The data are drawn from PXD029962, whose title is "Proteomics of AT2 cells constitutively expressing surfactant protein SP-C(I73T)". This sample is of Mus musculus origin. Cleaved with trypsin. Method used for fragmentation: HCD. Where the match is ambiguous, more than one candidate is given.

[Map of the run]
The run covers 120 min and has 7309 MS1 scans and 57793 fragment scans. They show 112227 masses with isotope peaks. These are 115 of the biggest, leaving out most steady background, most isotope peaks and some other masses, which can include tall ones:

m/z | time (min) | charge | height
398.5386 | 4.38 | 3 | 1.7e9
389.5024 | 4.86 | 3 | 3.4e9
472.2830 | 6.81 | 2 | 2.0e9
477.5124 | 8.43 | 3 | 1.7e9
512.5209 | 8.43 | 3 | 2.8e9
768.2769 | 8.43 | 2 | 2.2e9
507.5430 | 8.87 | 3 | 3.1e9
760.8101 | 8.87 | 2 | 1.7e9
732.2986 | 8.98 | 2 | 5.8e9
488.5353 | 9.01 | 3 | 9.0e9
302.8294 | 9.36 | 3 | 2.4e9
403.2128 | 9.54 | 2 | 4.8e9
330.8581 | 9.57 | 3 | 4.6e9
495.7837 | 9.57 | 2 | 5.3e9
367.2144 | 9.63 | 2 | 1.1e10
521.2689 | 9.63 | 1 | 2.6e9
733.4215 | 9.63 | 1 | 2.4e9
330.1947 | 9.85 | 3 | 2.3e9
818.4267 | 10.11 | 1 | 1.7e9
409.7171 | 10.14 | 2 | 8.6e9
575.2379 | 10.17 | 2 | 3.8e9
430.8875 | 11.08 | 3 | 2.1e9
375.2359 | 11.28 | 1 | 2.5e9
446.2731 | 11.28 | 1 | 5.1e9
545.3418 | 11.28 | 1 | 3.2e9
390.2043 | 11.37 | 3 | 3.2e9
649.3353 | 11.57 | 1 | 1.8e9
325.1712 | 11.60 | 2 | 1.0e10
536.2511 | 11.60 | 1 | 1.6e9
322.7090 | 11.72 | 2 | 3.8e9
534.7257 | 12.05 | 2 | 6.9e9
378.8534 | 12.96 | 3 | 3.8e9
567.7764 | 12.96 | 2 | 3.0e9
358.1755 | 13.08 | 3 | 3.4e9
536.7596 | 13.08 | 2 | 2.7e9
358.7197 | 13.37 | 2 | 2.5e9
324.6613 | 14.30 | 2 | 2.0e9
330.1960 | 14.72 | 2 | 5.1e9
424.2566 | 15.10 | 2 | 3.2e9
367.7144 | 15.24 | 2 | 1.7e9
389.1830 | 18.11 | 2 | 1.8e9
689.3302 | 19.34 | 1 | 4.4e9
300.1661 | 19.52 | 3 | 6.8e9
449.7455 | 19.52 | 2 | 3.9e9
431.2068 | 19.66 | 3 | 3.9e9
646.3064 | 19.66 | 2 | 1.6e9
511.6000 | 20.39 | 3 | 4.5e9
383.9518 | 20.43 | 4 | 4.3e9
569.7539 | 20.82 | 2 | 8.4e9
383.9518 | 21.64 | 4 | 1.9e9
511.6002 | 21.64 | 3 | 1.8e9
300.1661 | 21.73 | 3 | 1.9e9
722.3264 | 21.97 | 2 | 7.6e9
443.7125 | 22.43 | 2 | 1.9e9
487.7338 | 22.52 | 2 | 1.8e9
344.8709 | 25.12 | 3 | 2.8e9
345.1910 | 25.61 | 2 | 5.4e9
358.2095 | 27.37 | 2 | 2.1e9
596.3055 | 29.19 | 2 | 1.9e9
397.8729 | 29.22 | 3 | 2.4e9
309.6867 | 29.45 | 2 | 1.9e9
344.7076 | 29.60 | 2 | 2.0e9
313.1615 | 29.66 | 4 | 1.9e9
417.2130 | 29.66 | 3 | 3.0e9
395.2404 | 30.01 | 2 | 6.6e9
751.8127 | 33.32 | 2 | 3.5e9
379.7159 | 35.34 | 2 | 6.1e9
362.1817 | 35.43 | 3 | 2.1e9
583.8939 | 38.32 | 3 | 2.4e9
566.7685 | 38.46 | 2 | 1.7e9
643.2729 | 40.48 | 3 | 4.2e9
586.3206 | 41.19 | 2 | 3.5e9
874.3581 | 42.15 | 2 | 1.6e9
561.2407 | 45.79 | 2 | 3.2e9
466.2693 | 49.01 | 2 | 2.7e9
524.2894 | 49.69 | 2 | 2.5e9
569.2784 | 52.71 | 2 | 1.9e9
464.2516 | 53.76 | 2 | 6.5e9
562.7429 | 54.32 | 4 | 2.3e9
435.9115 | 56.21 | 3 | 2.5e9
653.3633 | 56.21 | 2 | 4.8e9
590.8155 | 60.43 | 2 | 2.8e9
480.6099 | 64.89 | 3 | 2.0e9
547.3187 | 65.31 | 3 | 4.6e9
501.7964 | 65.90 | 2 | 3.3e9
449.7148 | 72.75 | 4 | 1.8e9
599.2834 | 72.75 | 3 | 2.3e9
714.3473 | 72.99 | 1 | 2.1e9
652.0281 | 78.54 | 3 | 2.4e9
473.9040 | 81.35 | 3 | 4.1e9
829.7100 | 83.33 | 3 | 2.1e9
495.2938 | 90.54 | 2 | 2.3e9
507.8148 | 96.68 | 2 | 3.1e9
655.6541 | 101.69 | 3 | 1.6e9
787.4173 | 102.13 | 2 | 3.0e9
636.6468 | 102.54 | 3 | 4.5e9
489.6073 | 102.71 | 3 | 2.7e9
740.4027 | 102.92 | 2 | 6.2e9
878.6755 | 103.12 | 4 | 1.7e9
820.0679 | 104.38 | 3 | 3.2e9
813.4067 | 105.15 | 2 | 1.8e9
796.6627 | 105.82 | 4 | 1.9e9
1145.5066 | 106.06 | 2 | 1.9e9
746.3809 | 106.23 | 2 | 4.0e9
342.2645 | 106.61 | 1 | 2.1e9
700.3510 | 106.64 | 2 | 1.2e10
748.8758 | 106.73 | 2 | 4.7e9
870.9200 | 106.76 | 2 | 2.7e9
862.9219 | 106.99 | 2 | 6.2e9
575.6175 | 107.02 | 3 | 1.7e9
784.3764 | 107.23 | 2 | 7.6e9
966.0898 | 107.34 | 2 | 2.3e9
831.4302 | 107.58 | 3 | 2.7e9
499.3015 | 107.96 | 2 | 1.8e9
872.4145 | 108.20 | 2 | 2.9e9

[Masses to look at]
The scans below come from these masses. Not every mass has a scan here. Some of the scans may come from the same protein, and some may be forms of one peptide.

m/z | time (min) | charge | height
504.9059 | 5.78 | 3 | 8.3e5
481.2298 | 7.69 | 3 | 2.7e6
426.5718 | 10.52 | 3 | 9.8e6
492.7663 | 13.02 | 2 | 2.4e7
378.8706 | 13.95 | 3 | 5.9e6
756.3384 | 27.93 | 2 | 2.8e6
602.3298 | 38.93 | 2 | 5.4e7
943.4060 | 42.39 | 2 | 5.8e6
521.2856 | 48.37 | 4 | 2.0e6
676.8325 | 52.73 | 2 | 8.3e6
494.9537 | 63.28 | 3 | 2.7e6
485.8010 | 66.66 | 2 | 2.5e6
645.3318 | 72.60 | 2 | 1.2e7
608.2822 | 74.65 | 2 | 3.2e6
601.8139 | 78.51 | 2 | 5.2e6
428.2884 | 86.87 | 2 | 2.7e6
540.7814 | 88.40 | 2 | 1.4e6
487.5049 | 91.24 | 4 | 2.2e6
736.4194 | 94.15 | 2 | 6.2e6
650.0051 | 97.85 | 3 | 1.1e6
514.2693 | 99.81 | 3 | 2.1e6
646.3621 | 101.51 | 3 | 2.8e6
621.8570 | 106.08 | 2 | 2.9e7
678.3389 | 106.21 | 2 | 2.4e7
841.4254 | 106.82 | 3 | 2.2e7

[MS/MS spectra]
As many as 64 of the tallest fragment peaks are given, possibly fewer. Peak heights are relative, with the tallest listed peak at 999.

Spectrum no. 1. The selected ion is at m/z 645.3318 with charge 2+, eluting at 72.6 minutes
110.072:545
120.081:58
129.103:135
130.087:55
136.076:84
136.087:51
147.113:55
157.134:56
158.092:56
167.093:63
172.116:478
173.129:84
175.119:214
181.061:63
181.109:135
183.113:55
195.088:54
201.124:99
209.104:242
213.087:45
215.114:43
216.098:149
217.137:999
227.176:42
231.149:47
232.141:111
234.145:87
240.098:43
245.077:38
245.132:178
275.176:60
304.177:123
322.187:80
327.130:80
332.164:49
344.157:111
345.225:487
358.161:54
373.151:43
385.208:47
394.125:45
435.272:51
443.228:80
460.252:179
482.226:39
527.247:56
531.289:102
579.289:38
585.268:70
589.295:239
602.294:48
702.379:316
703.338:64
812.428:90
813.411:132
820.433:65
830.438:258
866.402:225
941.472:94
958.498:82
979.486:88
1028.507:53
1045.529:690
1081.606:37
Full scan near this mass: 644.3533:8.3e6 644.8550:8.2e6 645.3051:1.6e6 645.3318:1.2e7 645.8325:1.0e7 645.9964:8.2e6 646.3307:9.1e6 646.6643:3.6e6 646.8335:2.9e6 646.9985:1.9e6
Peptide candidates:
1. MISQQLEDLGR 0.99
Source protein: Utrophin (Utrn, E9Q6R7)
Annotated peaks: 217.137 -> a2; 1045.529 -> y9; 345.225 -> y3; 702.379 -> y6; 830.438 -> y7; 589.295 -> y5; 175.119 -> y1; 460.252 -> y4; 245.132 -> b2; 216.098 -> internal-SQ; 813.411 -> y7-NH3; 344.157 -> internal-SQQ; 232.141 -> y2; 201.124 -> internal-IS; 941.472 -> y8-NH3; 812.428 -> y7-H2O; 173.129 -> internal-IS-CO; 958.498 -> y8; 443.228 -> y4-NH3; 158.092 -> y1-NH3; 183.113 -> internal-IS-H2O; 358.161 -> internal-LED; 1028.507 -> y9-NH3; 332.164 -> b3; 215.114 -> y2-NH3; 245.077 -> internal-ED

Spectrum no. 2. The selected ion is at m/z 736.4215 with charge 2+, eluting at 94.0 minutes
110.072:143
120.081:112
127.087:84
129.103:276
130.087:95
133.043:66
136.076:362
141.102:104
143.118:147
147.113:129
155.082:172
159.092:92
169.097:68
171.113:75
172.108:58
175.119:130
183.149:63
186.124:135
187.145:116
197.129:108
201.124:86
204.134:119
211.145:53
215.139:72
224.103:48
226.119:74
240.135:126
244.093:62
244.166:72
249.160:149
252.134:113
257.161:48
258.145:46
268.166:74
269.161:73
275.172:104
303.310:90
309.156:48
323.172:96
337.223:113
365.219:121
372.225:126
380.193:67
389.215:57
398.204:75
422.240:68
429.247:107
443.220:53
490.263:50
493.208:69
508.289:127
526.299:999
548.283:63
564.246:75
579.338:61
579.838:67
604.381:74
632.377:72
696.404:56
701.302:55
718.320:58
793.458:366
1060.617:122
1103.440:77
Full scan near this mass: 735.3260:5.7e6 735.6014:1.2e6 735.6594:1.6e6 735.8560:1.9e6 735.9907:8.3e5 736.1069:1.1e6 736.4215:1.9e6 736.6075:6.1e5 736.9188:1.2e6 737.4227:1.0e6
Peptide candidates:
1. GLSGPPGLPGIPGPAGK 0.99
Source protein: Pulmonary surfactant-associated protein D (Sftpd, P50404)
Annotated peaks: 526.299 -> y6; 793.458 -> y9; 129.103 -> y1-H2O; 143.118 -> a2; 186.124 -> y2-H2O; 147.113 -> y1; 240.135 -> b3-H2O; 372.225 -> y4; 1060.617 -> y12; 365.219 -> internal-PPGL; 204.134 -> y2; 252.134 -> internal-GPP; 429.247 -> y5; 275.172 -> y3; 323.172 -> internal-PGPA; 130.087 -> y1-NH3; 171.113 -> b2; 268.166 -> internal-PGL; 226.119 -> internal-GPA; 422.240 -> internal-PGLPG; 380.193 -> internal-PGPAG; 579.838 -> y13 2+ iso1; 548.283 -> b7-H2O; 579.338 -> y13 2+; 696.404 -> y8; 309.156 -> internal-GPPG; 257.161 -> y3-H2O; 258.145 -> b3

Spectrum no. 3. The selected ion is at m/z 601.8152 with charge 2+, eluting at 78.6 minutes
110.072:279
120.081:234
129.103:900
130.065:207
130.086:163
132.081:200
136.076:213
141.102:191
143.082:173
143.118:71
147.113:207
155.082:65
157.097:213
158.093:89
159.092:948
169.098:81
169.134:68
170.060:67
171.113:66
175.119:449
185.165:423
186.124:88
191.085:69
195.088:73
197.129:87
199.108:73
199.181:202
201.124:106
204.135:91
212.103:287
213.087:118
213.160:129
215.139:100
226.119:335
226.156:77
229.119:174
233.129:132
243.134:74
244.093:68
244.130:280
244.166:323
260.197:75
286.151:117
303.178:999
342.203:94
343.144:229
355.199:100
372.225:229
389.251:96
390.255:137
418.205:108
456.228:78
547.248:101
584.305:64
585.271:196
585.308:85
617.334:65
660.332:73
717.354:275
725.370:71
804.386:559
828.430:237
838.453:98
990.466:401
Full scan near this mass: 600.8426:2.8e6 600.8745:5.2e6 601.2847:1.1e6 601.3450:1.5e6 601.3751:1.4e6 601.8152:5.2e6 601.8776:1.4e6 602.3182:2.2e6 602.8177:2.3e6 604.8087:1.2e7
Peptide candidates:
1. VLWSGLEDQR 0.99
Source protein: Integrin alpha-3 (Itga3, Q62470)
Annotated peaks: 303.178 -> y2; 159.092 -> imm W; 804.386 -> y7; 175.119 -> y1; 185.165 -> a2; 990.466 -> y8; 717.354 -> y6; 213.160 -> b2; 286.151 -> y2-NH3; 418.205 -> y3; 547.248 -> y4; 158.093 -> y1-NH3; 660.332 -> y5

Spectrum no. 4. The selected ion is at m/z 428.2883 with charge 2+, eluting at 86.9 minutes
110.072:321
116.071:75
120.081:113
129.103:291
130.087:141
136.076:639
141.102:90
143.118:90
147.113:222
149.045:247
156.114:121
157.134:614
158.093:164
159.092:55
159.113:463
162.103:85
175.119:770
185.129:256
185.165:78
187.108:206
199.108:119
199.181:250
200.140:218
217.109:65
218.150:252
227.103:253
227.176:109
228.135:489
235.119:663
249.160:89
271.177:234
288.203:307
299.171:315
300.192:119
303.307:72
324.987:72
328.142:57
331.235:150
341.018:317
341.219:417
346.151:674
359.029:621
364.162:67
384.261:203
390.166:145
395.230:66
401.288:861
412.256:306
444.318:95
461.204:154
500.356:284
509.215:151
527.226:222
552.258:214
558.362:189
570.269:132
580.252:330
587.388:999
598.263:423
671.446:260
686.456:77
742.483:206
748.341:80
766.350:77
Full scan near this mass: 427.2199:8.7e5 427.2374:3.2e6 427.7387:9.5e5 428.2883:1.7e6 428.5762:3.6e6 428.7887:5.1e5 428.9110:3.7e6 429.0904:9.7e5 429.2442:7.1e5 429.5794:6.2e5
Peptide candidates:
1. LAINLLAK 0.99
Source protein: Epidermal growth factor receptor kinase substrate 8-like protein 2 (Eps8l2, Q99K30)
Annotated peaks: 157.134 -> a2; 412.256 -> b4; 129.103 -> y1-H2O; 671.446 -> y6; 185.129 -> b2; 218.150 -> y2; 147.113 -> y1; 200.140 -> y2-H2O; 742.483 -> y7; 384.261 -> a4; 558.362 -> y5; 331.235 -> y3; 130.087 -> y1-NH3; 444.318 -> y4; 395.230 -> b4-NH3
Probable co-eluting peptide: HPEYAVSVLLR, 3+, precursor 428.58. Ions: 175.119 -> y1; 235.119 -> b2; 288.203 -> y2; 364.162 -> b3; 401.288 -> y3; 500.356 -> y4; 527.226 -> b4; 587.388 -> y5; 598.263 -> b5; 686.456 -> y6

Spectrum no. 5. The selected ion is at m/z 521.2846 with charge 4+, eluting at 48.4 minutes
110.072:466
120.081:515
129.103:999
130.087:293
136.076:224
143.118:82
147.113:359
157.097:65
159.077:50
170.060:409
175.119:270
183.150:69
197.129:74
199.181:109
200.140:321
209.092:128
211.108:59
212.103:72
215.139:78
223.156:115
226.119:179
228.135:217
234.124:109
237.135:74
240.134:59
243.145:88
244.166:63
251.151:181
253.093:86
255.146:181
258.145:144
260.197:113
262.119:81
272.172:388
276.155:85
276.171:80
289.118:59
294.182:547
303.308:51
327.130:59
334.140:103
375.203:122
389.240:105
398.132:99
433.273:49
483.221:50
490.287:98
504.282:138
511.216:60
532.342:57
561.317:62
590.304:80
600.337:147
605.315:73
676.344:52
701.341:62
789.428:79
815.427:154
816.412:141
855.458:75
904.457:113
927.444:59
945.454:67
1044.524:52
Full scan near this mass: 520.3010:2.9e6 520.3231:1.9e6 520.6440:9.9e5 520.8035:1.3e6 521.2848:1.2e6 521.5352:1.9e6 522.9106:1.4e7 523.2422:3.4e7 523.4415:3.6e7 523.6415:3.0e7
Peptide candidates:
1. VGIKDSPVNKVEPNDTLEK 0.99
Source protein: Ceramide synthase 5 (Cers5, Q9D6K9)
Annotated peaks: 129.103 -> a2; 147.113 -> y1; 130.087 -> y1-NH3; 600.337 -> b6; 258.145 -> y2-H2O; 816.412 -> y7; 389.240 -> y3; 490.287 -> y4; 276.155 -> y2; 237.135 -> y4-NH3 2+; 605.315 -> y5; 945.454 -> y8; 157.097 -> b2; 701.341 -> y6-H2O; 327.130 -> internal-PND; 927.444 -> y8-H2O; 1044.524 -> y9

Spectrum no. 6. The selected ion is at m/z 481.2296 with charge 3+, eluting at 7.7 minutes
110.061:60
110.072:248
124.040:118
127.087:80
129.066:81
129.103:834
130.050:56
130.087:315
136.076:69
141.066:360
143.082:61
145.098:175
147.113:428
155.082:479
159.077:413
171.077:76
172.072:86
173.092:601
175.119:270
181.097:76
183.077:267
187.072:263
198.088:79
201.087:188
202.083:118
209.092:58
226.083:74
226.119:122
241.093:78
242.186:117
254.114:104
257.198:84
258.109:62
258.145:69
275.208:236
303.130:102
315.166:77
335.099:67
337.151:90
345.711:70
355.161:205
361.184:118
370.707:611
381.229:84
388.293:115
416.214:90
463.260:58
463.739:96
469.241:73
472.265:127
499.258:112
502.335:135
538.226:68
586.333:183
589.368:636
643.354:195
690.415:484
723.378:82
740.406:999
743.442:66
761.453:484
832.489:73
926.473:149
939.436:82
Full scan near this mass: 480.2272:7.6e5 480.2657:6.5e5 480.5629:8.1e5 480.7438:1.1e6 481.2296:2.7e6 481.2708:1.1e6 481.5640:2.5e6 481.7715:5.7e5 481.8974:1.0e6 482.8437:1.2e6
Peptide candidates:
1. GENGSAGEPGPKGER 0.99
Source protein: Pulmonary surfactant-associated protein D (Sftpd, P50404)
Annotated peaks: 740.406 -> y7; 370.707 -> y7 2+; 159.077 -> a2; 175.119 -> y1; 187.072 -> b2; 355.161 -> internal-AGEP; 643.354 -> y6; 586.333 -> y5; 926.473 -> y9; 361.184 -> y3; 499.258 -> y10 2+; 463.739 -> y9 2+; 723.378 -> y7-NH3; 315.166 -> internal-KGE; 181.097 -> y3 2+; 258.109 -> internal-AGE

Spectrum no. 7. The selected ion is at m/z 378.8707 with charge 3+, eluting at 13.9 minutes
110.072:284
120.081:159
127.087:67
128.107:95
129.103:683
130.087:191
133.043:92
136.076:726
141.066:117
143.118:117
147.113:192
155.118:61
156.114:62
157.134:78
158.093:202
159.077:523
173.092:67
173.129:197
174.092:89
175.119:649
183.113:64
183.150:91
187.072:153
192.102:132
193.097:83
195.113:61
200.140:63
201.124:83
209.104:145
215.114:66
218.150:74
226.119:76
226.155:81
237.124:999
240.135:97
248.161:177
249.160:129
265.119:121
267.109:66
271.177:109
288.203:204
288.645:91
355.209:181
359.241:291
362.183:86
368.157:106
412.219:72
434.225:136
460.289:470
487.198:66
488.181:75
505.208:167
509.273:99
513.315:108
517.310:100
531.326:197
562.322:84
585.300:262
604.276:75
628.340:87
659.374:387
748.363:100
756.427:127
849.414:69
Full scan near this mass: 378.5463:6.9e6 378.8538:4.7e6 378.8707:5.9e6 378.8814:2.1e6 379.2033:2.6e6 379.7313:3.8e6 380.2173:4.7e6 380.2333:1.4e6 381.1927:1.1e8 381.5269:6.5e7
Peptide candidates:
1. C[Carbamidomethyl]SKEVATAIR 0.99
Source protein: Small ribosomal subunit protein uS5 (Rps2, P25444)
Annotated peaks: 175.119 -> y1; 460.289 -> y4; 359.241 -> y3; 288.203 -> y2; 158.093 -> y1-NH3; 531.326 -> y5; 505.208 -> b4; 271.177 -> y2-NH3; 513.315 -> y5-H2O; 133.043 -> a1; 604.276 -> b5; 488.181 -> b4-NH3; 487.198 -> b4-H2O
Probable co-eluting peptide: DAVTYTEHAK, 3+, precursor 378.85. Ions: 147.113 -> y1; 187.072 -> b2; 218.150 -> y2; 355.209 -> y3; 585.300 -> y5; 748.363 -> y6; 849.414 -> y7

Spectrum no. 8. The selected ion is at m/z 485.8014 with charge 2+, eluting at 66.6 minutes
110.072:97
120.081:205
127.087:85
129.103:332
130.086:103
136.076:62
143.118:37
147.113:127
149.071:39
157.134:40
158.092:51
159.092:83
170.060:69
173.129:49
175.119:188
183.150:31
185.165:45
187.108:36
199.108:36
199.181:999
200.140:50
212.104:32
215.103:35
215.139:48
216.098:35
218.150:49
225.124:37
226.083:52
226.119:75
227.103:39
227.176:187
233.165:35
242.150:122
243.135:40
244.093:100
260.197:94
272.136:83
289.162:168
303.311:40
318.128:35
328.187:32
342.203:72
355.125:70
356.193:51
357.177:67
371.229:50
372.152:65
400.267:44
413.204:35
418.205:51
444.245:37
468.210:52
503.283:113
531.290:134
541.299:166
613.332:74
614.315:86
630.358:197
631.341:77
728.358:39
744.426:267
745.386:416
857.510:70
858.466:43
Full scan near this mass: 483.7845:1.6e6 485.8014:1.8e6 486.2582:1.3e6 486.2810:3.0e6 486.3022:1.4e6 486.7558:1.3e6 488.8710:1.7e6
Peptide candidates:
1. LLLQNELK 0.99
Source protein: Rho-associated protein kinase 1 (Rock1, P70335)
Annotated peaks: 199.181 -> a2; 129.103 -> y1-H2O; 744.426 -> y6; 227.176 -> b2; 147.113 -> y1; 503.283 -> y4; 130.086 -> y1-NH3; 260.197 -> y2; 614.315 -> y5-NH3; 631.341 -> y5; 613.332 -> y5-H2O; 857.510 -> y7; 357.177 -> internal-NEL; 372.152 -> internal-QNE; 356.193 -> internal-LQN; 371.229 -> y3-H2O
Probable co-eluting peptide: LIDVLENR, 2+, precursor 486.28. Ions: 175.119 -> y1; 289.162 -> y2; 342.203 -> b3; 418.205 -> y3; 531.290 -> y4; 630.358 -> y5; 745.386 -> y6; 858.466 -> y7

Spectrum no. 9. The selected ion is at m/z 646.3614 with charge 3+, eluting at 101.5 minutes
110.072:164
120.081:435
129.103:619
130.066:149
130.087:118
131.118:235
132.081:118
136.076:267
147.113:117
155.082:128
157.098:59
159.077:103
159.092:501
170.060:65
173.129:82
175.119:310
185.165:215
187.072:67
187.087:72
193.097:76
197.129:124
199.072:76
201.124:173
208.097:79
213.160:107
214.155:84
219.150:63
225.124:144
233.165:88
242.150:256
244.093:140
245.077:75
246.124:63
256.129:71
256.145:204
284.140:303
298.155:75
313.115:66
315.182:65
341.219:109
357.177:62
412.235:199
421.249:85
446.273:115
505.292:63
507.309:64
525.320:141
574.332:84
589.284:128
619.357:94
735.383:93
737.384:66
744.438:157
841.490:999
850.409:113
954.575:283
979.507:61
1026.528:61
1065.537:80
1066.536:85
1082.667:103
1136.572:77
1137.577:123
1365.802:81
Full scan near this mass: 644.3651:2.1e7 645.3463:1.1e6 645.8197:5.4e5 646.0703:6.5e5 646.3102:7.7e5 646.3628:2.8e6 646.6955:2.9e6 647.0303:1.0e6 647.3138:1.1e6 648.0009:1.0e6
Peptide candidates:
1. LQDSQPWKLPGLQATVR 0.99
Source protein: MKIAA0225 protein (Nup205, Q6ZQG1)
Annotated peaks: 841.490 -> y8; 159.092 -> imm W; 175.119 -> y1; 954.575 -> y9; 242.150 -> b2; 412.235 -> internal-PWK; 744.438 -> y7; 225.124 -> b2-NH3; 525.320 -> internal-PWKL; 446.273 -> y4; 1082.667 -> y10; 421.249 -> y8 2+; 214.155 -> a2; 574.332 -> y5; 1365.802 -> y12; 357.177 -> b3
Probable co-eluting peptide: VLQLTSWDEDAWASKDTEAMKR, 4+, precursor 645.82. Ions: 213.160 -> b2; 341.219 -> b3; 505.292 -> y4; 735.383 -> y6; 850.409 -> y7; 1065.537 -> y9; 1136.572 -> y10

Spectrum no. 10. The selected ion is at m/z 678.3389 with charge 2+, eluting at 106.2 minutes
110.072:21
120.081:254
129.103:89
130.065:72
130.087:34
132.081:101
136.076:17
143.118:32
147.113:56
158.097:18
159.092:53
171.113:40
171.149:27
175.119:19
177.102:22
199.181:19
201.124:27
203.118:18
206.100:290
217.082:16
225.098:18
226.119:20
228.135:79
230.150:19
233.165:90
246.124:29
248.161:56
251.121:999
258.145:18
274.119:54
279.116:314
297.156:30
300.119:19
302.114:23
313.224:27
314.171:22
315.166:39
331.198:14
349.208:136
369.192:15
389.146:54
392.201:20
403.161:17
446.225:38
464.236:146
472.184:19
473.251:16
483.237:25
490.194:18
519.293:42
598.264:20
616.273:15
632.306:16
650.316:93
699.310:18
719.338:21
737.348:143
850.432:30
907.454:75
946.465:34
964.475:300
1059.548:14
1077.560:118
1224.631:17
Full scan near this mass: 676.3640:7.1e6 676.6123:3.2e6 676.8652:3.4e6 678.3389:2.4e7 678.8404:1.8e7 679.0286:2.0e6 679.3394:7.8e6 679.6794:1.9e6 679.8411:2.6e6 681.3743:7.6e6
Peptide candidates:
1. MFIGGLSWDTTK 0.99
Source protein: Heterogeneous nuclear ribonucleoprotein D0 (Hnrnpd, Q60668)
Annotated peaks: 251.121 -> a2; 279.116 -> b2; 964.475 -> y9; 120.081 -> imm F; 464.236 -> y4; 737.348 -> y6; 349.208 -> y3; 1077.560 -> y10; 650.316 -> y5; 129.103 -> y1-H2O; 228.135 -> internal-IGG; 907.454 -> y8; 248.161 -> y2; 147.113 -> y1; 274.119 -> internal-SW; 389.146 -> internal-SWD; 159.092 -> imm W; 171.113 -> internal-IG; 315.166 -> internal-GGLS; 446.225 -> y4-H2O; 946.465 -> y9-H2O; 130.087 -> y1-NH3; 143.118 -> internal-IG-CO; 850.432 -> y7; 246.124 -> internal-SW-CO; 201.124 -> internal-LS; 302.114 -> internal-WD; 719.338 -> y6-H2O; 392.201 -> b3; 230.150 -> y2-H2O; 258.145 -> internal-GLS; 490.194 -> internal-SWDT; 1224.631 -> y11; 403.161 -> internal-WDT; 217.082 -> internal-DT; 632.306 -> y5-H2O; 331.198 -> y3-H2O; 1059.548 -> y10-H2O

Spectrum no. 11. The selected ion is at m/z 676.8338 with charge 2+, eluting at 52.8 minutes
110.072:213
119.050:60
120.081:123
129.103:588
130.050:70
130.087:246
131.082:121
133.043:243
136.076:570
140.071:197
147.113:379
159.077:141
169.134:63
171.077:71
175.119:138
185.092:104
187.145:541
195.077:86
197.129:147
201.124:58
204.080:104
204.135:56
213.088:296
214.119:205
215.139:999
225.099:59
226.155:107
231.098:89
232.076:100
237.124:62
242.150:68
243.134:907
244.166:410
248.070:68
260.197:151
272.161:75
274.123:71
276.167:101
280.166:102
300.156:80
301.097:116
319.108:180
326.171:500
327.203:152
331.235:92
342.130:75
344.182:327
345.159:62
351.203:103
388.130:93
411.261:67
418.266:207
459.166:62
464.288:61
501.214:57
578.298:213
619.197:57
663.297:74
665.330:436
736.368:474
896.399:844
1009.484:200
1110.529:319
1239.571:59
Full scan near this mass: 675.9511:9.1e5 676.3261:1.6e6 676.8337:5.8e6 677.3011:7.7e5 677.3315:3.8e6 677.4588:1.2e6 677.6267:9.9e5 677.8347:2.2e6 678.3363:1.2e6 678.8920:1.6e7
Peptide candidates:
1. IETLC[Carbamidomethyl]ASC[Carbamidomethyl]SALK 0.99
Source protein: Utrophin (Utrn, E9Q6R7)
Annotated peaks: 215.139 -> a2; 243.134 -> b2; 896.399 -> y8; 129.103 -> y1-H2O; 326.171 -> b3-H2O; 736.368 -> y7; 665.330 -> y6; 147.113 -> y1; 344.182 -> b3; 1110.529 -> y10; 213.088 -> internal-ET-H2O; 130.087 -> y1-NH3; 133.043 -> imm C(cam); 578.298 -> y5; 418.266 -> y4; 1009.484 -> y9; 319.108 -> internal-C[Carbamidomethyl]AS; 260.197 -> y2; 159.077 -> internal-AS; 131.082 -> internal-AS-CO; 301.097 -> internal-C[Carbamidomethyl]AS-H2O; 204.080 -> internal-C[Carbamidomethyl]A-CO; 232.076 -> internal-C[Carbamidomethyl]A; 331.235 -> y3; 231.098 -> internal-ET; 272.161 -> internal-SAL; 274.123 -> internal-LC[Carbamidomethyl]; 248.070 -> internal-SC[Carbamidomethyl]; 345.159 -> internal-LC[Carbamidomethyl]A; 1239.571 -> y11

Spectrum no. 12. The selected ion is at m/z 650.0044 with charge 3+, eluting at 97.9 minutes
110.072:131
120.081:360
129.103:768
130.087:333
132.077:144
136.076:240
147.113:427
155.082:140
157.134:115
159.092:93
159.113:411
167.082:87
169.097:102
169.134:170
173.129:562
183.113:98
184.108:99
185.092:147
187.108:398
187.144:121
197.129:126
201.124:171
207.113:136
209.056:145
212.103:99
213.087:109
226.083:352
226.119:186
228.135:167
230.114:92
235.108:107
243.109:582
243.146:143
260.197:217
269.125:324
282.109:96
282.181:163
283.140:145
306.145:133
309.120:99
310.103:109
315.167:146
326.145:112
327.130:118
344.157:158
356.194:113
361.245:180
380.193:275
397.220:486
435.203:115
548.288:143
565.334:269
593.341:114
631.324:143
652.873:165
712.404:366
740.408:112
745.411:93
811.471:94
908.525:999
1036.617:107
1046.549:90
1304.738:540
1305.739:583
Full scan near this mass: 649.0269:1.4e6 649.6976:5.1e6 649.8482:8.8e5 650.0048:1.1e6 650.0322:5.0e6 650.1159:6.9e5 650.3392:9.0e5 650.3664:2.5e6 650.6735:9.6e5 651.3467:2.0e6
Peptide candidates:
1. YAAIDPSVVSAEELEVQK 0.60
2. anything else 0.40
Source protein: Maspardin (Spg21, Q9CQC8), if the peptide is right
Annotated peaks: 129.103 -> y1-H2O; 147.113 -> y1; 130.087 -> y1-NH3; 136.076 -> imm Y; 548.288 -> y15 3+; 207.113 -> a2; 306.145 -> b3; 235.108 -> b2; 745.411 -> y6
Probable co-eluting peptide: VSINQTPGNKPVFGFTIK, 3+, precursor 649.70. Ions: 187.108 -> b2; 260.197 -> y2; 361.245 -> y3; 565.334 -> y5; 712.404 -> y6; 811.471 -> y7; 908.525 -> y8; 1036.617 -> y9; 1304.738 -> y12

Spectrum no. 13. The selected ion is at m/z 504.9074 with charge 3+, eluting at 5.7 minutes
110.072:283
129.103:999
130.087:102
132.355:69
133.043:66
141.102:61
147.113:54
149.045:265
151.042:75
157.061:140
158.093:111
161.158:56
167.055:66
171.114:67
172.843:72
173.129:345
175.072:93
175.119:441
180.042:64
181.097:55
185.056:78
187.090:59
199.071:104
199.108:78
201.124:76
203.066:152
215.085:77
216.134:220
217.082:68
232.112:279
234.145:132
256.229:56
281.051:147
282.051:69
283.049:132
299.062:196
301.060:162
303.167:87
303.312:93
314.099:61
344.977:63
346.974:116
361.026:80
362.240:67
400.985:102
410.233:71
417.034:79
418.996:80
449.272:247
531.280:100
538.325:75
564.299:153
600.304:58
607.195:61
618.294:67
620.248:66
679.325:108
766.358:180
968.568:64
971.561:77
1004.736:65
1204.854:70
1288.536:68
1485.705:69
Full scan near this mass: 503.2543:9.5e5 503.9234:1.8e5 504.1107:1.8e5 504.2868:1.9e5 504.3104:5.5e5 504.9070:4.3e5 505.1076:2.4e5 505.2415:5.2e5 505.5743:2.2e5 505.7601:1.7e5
Peptide candidates:
1. KSLSDSESDDSKSK 0.99
Source protein: Chromobox protein homolog 3 (Cbx3, P23198)
Annotated peaks: 129.103 -> y1-H2O; 449.272 -> y4; 216.134 -> b2; 766.358 -> y7; 564.299 -> y5; 234.145 -> y2; 679.325 -> y6; 130.087 -> y1-NH3; 531.280 -> b5; 199.108 -> b2-NH3; 362.240 -> y3; 600.304 -> b6-H2O; 147.113 -> y1

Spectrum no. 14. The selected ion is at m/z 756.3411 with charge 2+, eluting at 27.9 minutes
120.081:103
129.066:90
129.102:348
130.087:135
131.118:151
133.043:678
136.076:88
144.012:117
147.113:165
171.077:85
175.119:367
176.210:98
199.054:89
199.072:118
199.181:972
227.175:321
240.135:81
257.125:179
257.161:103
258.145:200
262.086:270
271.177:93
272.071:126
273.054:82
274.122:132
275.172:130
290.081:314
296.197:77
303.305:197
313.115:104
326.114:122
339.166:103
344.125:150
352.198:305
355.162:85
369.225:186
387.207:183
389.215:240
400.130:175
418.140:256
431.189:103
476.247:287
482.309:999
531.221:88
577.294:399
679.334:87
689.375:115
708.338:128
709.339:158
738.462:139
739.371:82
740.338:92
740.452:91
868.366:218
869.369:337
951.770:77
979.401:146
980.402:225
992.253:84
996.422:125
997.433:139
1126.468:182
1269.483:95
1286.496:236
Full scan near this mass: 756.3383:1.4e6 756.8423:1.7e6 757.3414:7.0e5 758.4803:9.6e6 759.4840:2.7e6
Peptide candidates:
1. ILC[Carbamidomethyl]EQC[Carbamidomethyl]MTSNQK 0.99
Source protein: Transcriptional repressor p66-beta (Gatad2b, Q8VHR5)
Annotated peaks: 199.181 -> a2; 133.043 -> imm C(cam); 577.294 -> y5; 129.102 -> y1-H2O; 227.175 -> b2; 476.247 -> y4; 418.140 -> internal-C[Carbamidomethyl]EQ; 389.215 -> y3; 868.366 -> y7; 258.145 -> y2-NH3; 387.207 -> b3; 400.130 -> internal-C[Carbamidomethyl]EQ-H2O; 147.113 -> y1; 979.401 -> y8-NH3; 997.433 -> y8 iso1; 130.087 -> y1-NH3; 275.172 -> y2; 708.338 -> y6; 996.422 -> y8; 257.161 -> y2-H2O; 431.189 -> internal-TSNQ; 531.221 -> internal-LC[Carbamidomethyl]EQ

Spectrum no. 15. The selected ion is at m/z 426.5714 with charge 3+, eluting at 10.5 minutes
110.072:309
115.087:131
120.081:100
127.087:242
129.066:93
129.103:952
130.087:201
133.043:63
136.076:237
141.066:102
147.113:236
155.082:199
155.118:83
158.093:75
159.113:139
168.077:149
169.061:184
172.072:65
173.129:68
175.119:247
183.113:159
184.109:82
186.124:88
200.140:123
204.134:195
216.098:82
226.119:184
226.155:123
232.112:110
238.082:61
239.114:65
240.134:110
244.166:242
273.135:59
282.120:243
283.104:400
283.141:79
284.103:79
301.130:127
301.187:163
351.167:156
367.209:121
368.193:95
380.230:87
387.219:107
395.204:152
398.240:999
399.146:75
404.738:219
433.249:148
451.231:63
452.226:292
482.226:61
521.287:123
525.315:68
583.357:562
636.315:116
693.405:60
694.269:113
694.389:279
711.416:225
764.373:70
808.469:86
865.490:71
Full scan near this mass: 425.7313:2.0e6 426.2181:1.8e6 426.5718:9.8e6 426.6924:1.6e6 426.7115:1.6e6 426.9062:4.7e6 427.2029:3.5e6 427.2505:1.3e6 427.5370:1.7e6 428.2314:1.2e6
Peptide candidates:
1. QGNIGPQGKPGPK 0.99
Source protein: Pulmonary surfactant-associated protein D (Sftpd, P50404)
Annotated peaks: 398.240 -> y4; 129.103 -> y1-H2O; 583.357 -> y6; 283.104 -> b3-NH3; 452.226 -> b5-H2O; 694.389 -> y7-NH3; 282.120 -> b3-H2O; 127.087 -> internal-GP-CO; 244.166 -> y2; 147.113 -> y1; 711.416 -> y7; 404.738 -> y8 2+; 130.087 -> y1-NH3; 155.082 -> internal-GP; 169.061 -> b2-NH3; 226.119 -> internal-PQ; 301.187 -> y3; 395.204 -> b4-H2O; 168.077 -> b2-H2O; 433.249 -> y9 2+; 226.155 -> y2-H2O; 186.124 -> internal-GK; 380.230 -> y4-H2O; 808.469 -> y8; 283.141 -> internal-GPQ; 158.093 -> a2; 865.490 -> y9; 172.072 -> internal-GN

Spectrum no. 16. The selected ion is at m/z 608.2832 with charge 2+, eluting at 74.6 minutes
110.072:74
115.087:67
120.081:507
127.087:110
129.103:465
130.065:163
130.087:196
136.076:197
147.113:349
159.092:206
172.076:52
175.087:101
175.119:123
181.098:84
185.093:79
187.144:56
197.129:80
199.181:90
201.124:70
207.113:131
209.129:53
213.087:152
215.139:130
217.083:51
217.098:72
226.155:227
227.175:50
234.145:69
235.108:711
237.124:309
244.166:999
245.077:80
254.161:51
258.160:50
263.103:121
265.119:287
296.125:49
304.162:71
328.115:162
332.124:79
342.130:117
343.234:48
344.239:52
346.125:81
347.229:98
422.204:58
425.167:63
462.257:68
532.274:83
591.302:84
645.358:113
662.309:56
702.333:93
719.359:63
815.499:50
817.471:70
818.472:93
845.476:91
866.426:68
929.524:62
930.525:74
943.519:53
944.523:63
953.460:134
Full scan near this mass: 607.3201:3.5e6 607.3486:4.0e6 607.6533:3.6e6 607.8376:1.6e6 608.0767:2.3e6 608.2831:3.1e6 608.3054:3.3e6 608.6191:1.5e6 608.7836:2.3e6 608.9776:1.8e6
Peptide candidates:
1. DFSFQEDSLK 0.99
Source protein: Utrophin (Utrn, E9Q6R7)
Annotated peaks: 235.108 -> a2; 120.081 -> imm F; 129.103 -> y1-H2O; 147.113 -> y1; 130.087 -> y1-NH3; 953.460 -> y8; 263.103 -> b2; 347.229 -> y3; 702.333 -> y6-NH3; 591.302 -> y5; 332.124 -> b3-H2O; 866.426 -> y7; 462.257 -> y4; 719.359 -> y6

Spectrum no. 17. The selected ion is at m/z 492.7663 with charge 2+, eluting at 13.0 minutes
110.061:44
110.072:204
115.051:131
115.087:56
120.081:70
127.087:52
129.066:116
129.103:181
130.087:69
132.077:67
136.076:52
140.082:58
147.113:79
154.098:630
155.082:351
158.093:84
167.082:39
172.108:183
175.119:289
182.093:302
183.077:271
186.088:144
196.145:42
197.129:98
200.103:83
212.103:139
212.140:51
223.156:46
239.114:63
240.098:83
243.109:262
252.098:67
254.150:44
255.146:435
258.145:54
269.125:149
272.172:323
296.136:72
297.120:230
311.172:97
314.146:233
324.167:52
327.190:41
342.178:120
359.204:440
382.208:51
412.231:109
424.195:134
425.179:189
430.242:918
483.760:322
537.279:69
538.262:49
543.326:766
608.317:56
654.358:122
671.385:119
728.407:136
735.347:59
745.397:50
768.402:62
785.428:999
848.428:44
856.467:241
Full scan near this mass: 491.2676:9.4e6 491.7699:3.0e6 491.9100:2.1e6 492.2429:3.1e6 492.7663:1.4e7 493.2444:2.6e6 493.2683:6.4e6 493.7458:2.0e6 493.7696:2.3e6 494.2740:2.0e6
Peptide candidates:
1. QAGGQLASPR 0.99
Source protein: Pulmonary surfactant-associated protein D (Sftpd, P50404)
Annotated peaks: 785.428 -> y8; 430.242 -> y4; 543.326 -> y5; 359.204 -> y3; 255.146 -> y2-NH3; 272.172 -> y2; 483.760 -> precursor-H2O 2+; 182.093 -> b2-H2O; 175.119 -> y1; 183.077 -> b2-NH3; 243.109 -> internal-GGQ; 856.467 -> y9; 314.146 -> b4; 297.120 -> b4-NH3; 425.179 -> b5-NH3; 172.108 -> a2; 186.088 -> internal-GQ; 728.407 -> y7; 424.195 -> b5-H2O; 115.051 -> internal-GG; 654.358 -> y6-NH3; 342.178 -> y3-NH3; 671.385 -> y6; 129.066 -> internal-AG; 412.231 -> y4-H2O; 158.093 -> y1-NH3; 200.103 -> b2; 240.098 -> b3-NH3; 296.136 -> b4-H2O; 537.279 -> b6-H2O; 239.114 -> b3-H2O; 768.402 -> y8-NH3; 608.317 -> b7-H2O; 538.262 -> b6-NH3; 327.190 -> y6-H2O 2+

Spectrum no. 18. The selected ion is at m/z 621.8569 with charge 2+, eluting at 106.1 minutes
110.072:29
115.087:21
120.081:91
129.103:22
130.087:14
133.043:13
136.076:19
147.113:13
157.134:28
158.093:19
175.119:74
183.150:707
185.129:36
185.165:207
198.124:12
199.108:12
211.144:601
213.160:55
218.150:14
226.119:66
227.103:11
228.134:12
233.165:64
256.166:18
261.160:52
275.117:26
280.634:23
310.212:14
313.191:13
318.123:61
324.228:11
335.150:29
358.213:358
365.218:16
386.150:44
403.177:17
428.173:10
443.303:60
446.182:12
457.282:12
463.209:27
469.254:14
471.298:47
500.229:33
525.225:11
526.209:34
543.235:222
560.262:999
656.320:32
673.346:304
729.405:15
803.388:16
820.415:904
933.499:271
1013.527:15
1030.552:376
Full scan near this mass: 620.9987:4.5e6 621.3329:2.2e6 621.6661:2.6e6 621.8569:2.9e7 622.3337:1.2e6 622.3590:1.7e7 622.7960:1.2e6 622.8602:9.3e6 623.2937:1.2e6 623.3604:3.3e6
Peptide candidates:
1. VIPLFLPQC[Carbamidomethyl]R 0.99
Source protein: All-trans-retinol dehydrogenase [NAD(+)] ADH7 (Adh7, Q64437)
Annotated peaks: 560.262 -> y4; 820.415 -> y6; 183.150 -> internal-IP-CO; 211.144 -> internal-IP; 1030.552 -> y8; 358.213 -> internal-PLF; 673.346 -> y5; 933.499 -> y7; 543.235 -> y4-NH3; 185.165 -> a2; 120.081 -> imm F; 175.119 -> y1; 226.119 -> internal-PQ; 233.165 -> internal-LF-CO; 318.123 -> y2-NH3; 213.160 -> b2; 261.160 -> internal-LF; 471.298 -> internal-IPLF; 386.150 -> internal-PQC[Carbamidomethyl]; 656.320 -> y5-NH3; 335.150 -> y2; 463.209 -> y3; 158.093 -> y1-NH3; 803.388 -> y6-NH3; 1013.527 -> y8-NH3; 310.212 -> b3; 133.043 -> imm C(cam); 198.124 -> internal-PQ-CO; 446.182 -> y3-NH3; 324.228 -> internal-IPL

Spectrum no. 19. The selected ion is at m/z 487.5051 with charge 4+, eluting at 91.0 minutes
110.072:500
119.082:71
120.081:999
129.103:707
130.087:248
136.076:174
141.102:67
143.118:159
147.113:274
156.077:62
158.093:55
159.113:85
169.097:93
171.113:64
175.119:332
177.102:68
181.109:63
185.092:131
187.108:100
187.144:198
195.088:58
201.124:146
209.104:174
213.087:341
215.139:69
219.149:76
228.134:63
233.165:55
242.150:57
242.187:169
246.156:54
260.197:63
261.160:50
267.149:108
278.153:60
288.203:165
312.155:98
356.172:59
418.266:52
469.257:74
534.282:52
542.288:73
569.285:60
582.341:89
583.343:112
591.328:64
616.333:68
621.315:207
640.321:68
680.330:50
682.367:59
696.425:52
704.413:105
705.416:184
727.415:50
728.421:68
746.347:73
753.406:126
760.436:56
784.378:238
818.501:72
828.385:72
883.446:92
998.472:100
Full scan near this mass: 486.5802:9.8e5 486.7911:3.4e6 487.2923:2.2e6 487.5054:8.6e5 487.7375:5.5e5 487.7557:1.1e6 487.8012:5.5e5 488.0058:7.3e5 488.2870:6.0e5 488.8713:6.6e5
Peptide candidates:
1. GFGHIGIAVPDVYSAC[Carbamidomethyl]KR 0.99
Source protein: Lactoylglutathione lyase (Glo1, Q9CPU0)
Annotated peaks: 120.081 -> imm F; 110.072 -> imm H; 175.119 -> y1; 784.378 -> y6; 621.315 -> y5; 136.076 -> imm Y; 753.406 -> b8; 998.472 -> y8; 312.155 -> internal-VPD; 883.446 -> y7; 177.102 -> a2; 569.285 -> b6; 682.367 -> b7; 242.150 -> internal-GIA; 158.093 -> y1-NH3; 534.282 -> y4

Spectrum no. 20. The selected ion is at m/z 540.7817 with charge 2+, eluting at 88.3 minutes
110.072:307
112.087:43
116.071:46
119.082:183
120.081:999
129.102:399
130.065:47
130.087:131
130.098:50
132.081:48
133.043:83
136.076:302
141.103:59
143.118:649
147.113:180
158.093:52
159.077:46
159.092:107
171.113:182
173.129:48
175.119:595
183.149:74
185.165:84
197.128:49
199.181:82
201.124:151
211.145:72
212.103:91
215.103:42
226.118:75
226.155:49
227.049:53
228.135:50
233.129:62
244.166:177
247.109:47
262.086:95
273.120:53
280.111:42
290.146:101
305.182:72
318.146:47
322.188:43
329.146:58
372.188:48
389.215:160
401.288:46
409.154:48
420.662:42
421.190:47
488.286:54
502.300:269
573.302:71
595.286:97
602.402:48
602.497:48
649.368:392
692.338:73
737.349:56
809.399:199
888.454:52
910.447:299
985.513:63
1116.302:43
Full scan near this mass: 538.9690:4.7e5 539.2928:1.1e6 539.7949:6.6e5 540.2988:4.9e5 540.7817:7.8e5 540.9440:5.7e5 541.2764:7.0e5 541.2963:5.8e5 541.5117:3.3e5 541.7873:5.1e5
Peptide candidates:
1. GITC[Carbamidomethyl]FLVDR 0.99
Source protein: Short/branched chain specific acyl-CoA dehydrogenase, mitochondrial (Acadsb, Q9DBL1)
Annotated peaks: 120.081 -> imm F; 143.118 -> a2; 175.119 -> y1; 649.368 -> y5; 910.447 -> y7; 502.300 -> y4; 809.399 -> y6; 171.113 -> b2; 244.166 -> a3; 389.215 -> y3; 290.146 -> y2; 262.086 -> internal-TC[Carbamidomethyl]; 133.043 -> imm C(cam); 692.338 -> b6; 273.120 -> y2-NH3; 158.093 -> y1-NH3; 409.154 -> internal-TC[Carbamidomethyl]F; 372.188 -> y3-NH3; 421.190 -> internal-C[Carbamidomethyl]FL; 112.087 -> imm R-NH3; 215.103 -> internal-VD

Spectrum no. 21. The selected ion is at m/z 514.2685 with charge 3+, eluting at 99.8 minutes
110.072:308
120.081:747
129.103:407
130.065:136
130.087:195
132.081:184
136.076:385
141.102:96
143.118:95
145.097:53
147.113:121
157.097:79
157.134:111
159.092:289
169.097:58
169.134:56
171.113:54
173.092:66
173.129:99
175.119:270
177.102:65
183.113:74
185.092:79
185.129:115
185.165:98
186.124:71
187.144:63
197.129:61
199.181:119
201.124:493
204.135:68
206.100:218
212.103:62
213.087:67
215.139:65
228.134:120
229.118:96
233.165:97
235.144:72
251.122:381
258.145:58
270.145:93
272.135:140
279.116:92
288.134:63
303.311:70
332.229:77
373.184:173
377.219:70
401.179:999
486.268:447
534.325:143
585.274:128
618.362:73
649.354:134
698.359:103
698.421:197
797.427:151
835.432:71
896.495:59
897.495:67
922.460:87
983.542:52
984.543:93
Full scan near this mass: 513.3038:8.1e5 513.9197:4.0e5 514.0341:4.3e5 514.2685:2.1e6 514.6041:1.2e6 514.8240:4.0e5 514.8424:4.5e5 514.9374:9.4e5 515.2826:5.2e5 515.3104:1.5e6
Compared with scan 10, the neutral mass is about 185.12 Da heavier. Recurring here: that scan's b2 and y1. Shifted by that mass: that scan's y3 to 534.325 (y4 here), y4 to 649.354 (y5 here), y5 to 835.432 (y6 here), y6 to 922.460 (y7 here).
Peptide candidates:
1. MFIGGLSWDTTK[Carbamidomethyl]K 0.75
2. anything else 0.25
Source protein: Heterogeneous nuclear ribonucleoprotein D0 (Hnrnpd, Q60668), if the peptide is right
Annotated peaks: 120.081 -> imm F; 129.103 -> y1-H2O; 251.122 -> a2; 159.092 -> imm W; 130.087 -> y1-NH3; 534.325 -> y4; 649.354 -> y5; 147.113 -> y1; 228.134 -> internal-IGG; 279.116 -> b2; 922.460 -> y7; 332.229 -> y2; 835.432 -> y6; 258.145 -> internal-GLS

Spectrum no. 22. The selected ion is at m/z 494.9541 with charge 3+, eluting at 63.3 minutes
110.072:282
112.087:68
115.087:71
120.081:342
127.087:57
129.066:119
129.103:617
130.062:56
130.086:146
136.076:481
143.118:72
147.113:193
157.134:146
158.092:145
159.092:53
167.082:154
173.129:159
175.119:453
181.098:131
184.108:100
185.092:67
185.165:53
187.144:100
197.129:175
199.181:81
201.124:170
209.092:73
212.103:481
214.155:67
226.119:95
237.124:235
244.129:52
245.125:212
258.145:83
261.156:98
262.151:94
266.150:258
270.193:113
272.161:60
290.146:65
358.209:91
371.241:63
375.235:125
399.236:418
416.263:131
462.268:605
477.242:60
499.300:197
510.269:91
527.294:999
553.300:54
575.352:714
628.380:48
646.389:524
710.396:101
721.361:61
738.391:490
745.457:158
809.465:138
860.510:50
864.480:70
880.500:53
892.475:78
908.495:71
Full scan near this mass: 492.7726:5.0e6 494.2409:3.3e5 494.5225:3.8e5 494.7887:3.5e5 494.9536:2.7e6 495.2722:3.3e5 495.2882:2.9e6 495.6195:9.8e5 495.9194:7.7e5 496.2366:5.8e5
Peptide candidates:
1. RLEQPNVAISLSR 0.99
Source protein: H-2 class II histocompatibility antigen, A-D beta chain (H2-Ab1, P01921)
Annotated peaks: 527.294 -> b4; 575.352 -> y5; 462.268 -> y4; 646.389 -> y6; 738.391 -> b6; 212.103 -> internal-PN; 175.119 -> y1; 399.236 -> b3; 245.125 -> y2-NH3; 499.300 -> a4; 201.124 -> internal-IS; 173.129 -> internal-IS-CO; 745.457 -> y7; 158.092 -> y1-NH3; 375.235 -> y3; 270.193 -> b2; 710.396 -> a6; 184.108 -> internal-PN-CO; 226.119 -> internal-QP; 262.151 -> y2; 510.269 -> b4-NH3; 358.209 -> y3-NH3; 908.495 -> b8; 112.087 -> imm R-NH3; 371.241 -> a3; 721.361 -> b6-NH3; 272.161 -> internal-AIS; 127.087 -> b2-NH3 2+; 880.500 -> a8; 628.380 -> y6-H2O

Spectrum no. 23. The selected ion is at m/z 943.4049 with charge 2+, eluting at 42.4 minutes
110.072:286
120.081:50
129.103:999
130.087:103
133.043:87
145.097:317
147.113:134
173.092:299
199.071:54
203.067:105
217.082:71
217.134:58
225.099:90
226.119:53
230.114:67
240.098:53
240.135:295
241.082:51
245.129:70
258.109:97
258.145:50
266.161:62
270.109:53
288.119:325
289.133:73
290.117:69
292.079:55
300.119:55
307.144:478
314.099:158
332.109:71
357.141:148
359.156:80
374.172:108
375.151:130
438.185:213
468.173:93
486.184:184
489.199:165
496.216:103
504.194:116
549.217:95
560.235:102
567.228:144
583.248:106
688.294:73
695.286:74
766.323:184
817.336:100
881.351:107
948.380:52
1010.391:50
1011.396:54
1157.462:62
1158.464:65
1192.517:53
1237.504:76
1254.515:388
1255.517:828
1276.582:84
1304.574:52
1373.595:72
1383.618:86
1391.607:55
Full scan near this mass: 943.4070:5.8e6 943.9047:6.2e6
Peptide candidates:
1. TADSEKPFEDAQEMC[Carbamidomethyl]K 0.99
Source protein: Pulmonary surfactant-associated protein D (Sftpd, P50404)
Annotated peaks: 129.103 -> y1-H2O; 307.144 -> y2; 1254.515 -> y10; 288.119 -> b3; 145.097 -> a2; 173.092 -> b2; 240.135 -> internal-EK-H2O; 438.185 -> y3; 766.323 -> y6; 486.184 -> b5-H2O; 489.199 -> internal-PFED; 314.099 -> internal-DSE-H2O; 357.141 -> b4-H2O; 567.228 -> y4; 147.113 -> y1; 375.151 -> b4; 504.194 -> b5; 374.172 -> internal-PFE; 881.351 -> y7; 203.067 -> internal-DS; 130.087 -> y1-NH3; 560.235 -> internal-PFEDA; 258.109 -> internal-QE; 549.217 -> y4-H2O; 133.043 -> imm C(cam); 695.286 -> y5; 289.133 -> y2-H2O; 688.294 -> internal-PFEDAQ; 332.109 -> internal-DSE; 217.082 -> internal-SE; 245.129 -> internal-PF; 290.117 -> y2-NH3; 230.114 -> internal-QE-CO; 1158.464 -> y9 iso1; 1157.462 -> y9; 217.134 -> internal-PF-CO; 292.079 -> internal-MC[Carbamidomethyl]; 199.071 -> internal-SE-H2O; 1011.396 -> y8 iso1; 270.109 -> b3-H2O; 240.098 -> internal-QE-H2O; 258.145 -> internal-EK; 1010.391 -> y8; 120.081 -> imm F

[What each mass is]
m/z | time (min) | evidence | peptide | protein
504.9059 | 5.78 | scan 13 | KSLSDSESDDSKSK | Cbx3
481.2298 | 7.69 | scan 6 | GENGSAGEPGPKGER | Sftpd
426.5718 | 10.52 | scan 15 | QGNIGPQGKPGPK | Sftpd
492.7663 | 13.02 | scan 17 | QAGGQLASPR | Sftpd
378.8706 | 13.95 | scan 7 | C[Carbamidomethyl]SKEVATAIR | Rps2
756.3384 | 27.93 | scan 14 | ILC[Carbamidomethyl]EQC[Carbamidomethyl]MTSNQK | Gatad2b
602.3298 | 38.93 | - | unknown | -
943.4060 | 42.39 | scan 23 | TADSEKPFEDAQEMC[Carbamidomethyl]K | Sftpd
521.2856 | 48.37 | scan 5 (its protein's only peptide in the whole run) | VGIKDSPVNKVEPNDTLEK | Cers5 (rests on one peptide)
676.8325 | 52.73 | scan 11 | IETLC[Carbamidomethyl]ASC[Carbamidomethyl]SALK | Utrn
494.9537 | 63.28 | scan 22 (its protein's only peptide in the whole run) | RLEQPNVAISLSR | H2-Ab1 (rests on one peptide)
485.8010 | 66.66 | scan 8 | LLLQNELK | Rock1
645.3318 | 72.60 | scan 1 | MISQQLEDLGR | Utrn
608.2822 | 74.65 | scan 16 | DFSFQEDSLK | Utrn
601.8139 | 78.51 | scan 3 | VLWSGLEDQR | Itga3
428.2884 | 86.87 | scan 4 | LAINLLAK | Eps8l2
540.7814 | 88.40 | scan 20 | GITC[Carbamidomethyl]FLVDR | Acadsb
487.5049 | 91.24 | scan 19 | GFGHIGIAVPDVYSAC[Carbamidomethyl]KR | Glo1
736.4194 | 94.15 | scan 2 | GLSGPPGLPGIPGPAGK | Sftpd
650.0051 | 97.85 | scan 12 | YAAIDPSVVSAEELEVQK (uncertain) | Spg21, if the peptide is right
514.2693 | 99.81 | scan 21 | MFIGGLSWDTTK[Carbamidomethyl]K (uncertain) | Hnrnpd, if the peptide is right
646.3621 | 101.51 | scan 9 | LQDSQPWKLPGLQATVR | Nup205
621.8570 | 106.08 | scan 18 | VIPLFLPQC[Carbamidomethyl]R | Adh7
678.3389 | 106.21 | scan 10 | MFIGGLSWDTTK | Hnrnpd
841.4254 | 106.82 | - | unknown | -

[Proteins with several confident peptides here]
- Scans 1, 11 and 16: 3 peptides of Utrophin (Utrn, E9Q6R7). These scans cover residues 782-792, 855-866 and 1902-1911 of its 3430 residues.
- Scans 2, 6, 15, 17 and 23: 5 peptides of Pulmonary surfactant-associated protein D (Sftpd, P50404). These scans cover residues 87-118, 125-137 and 266-291 of its 374 residues.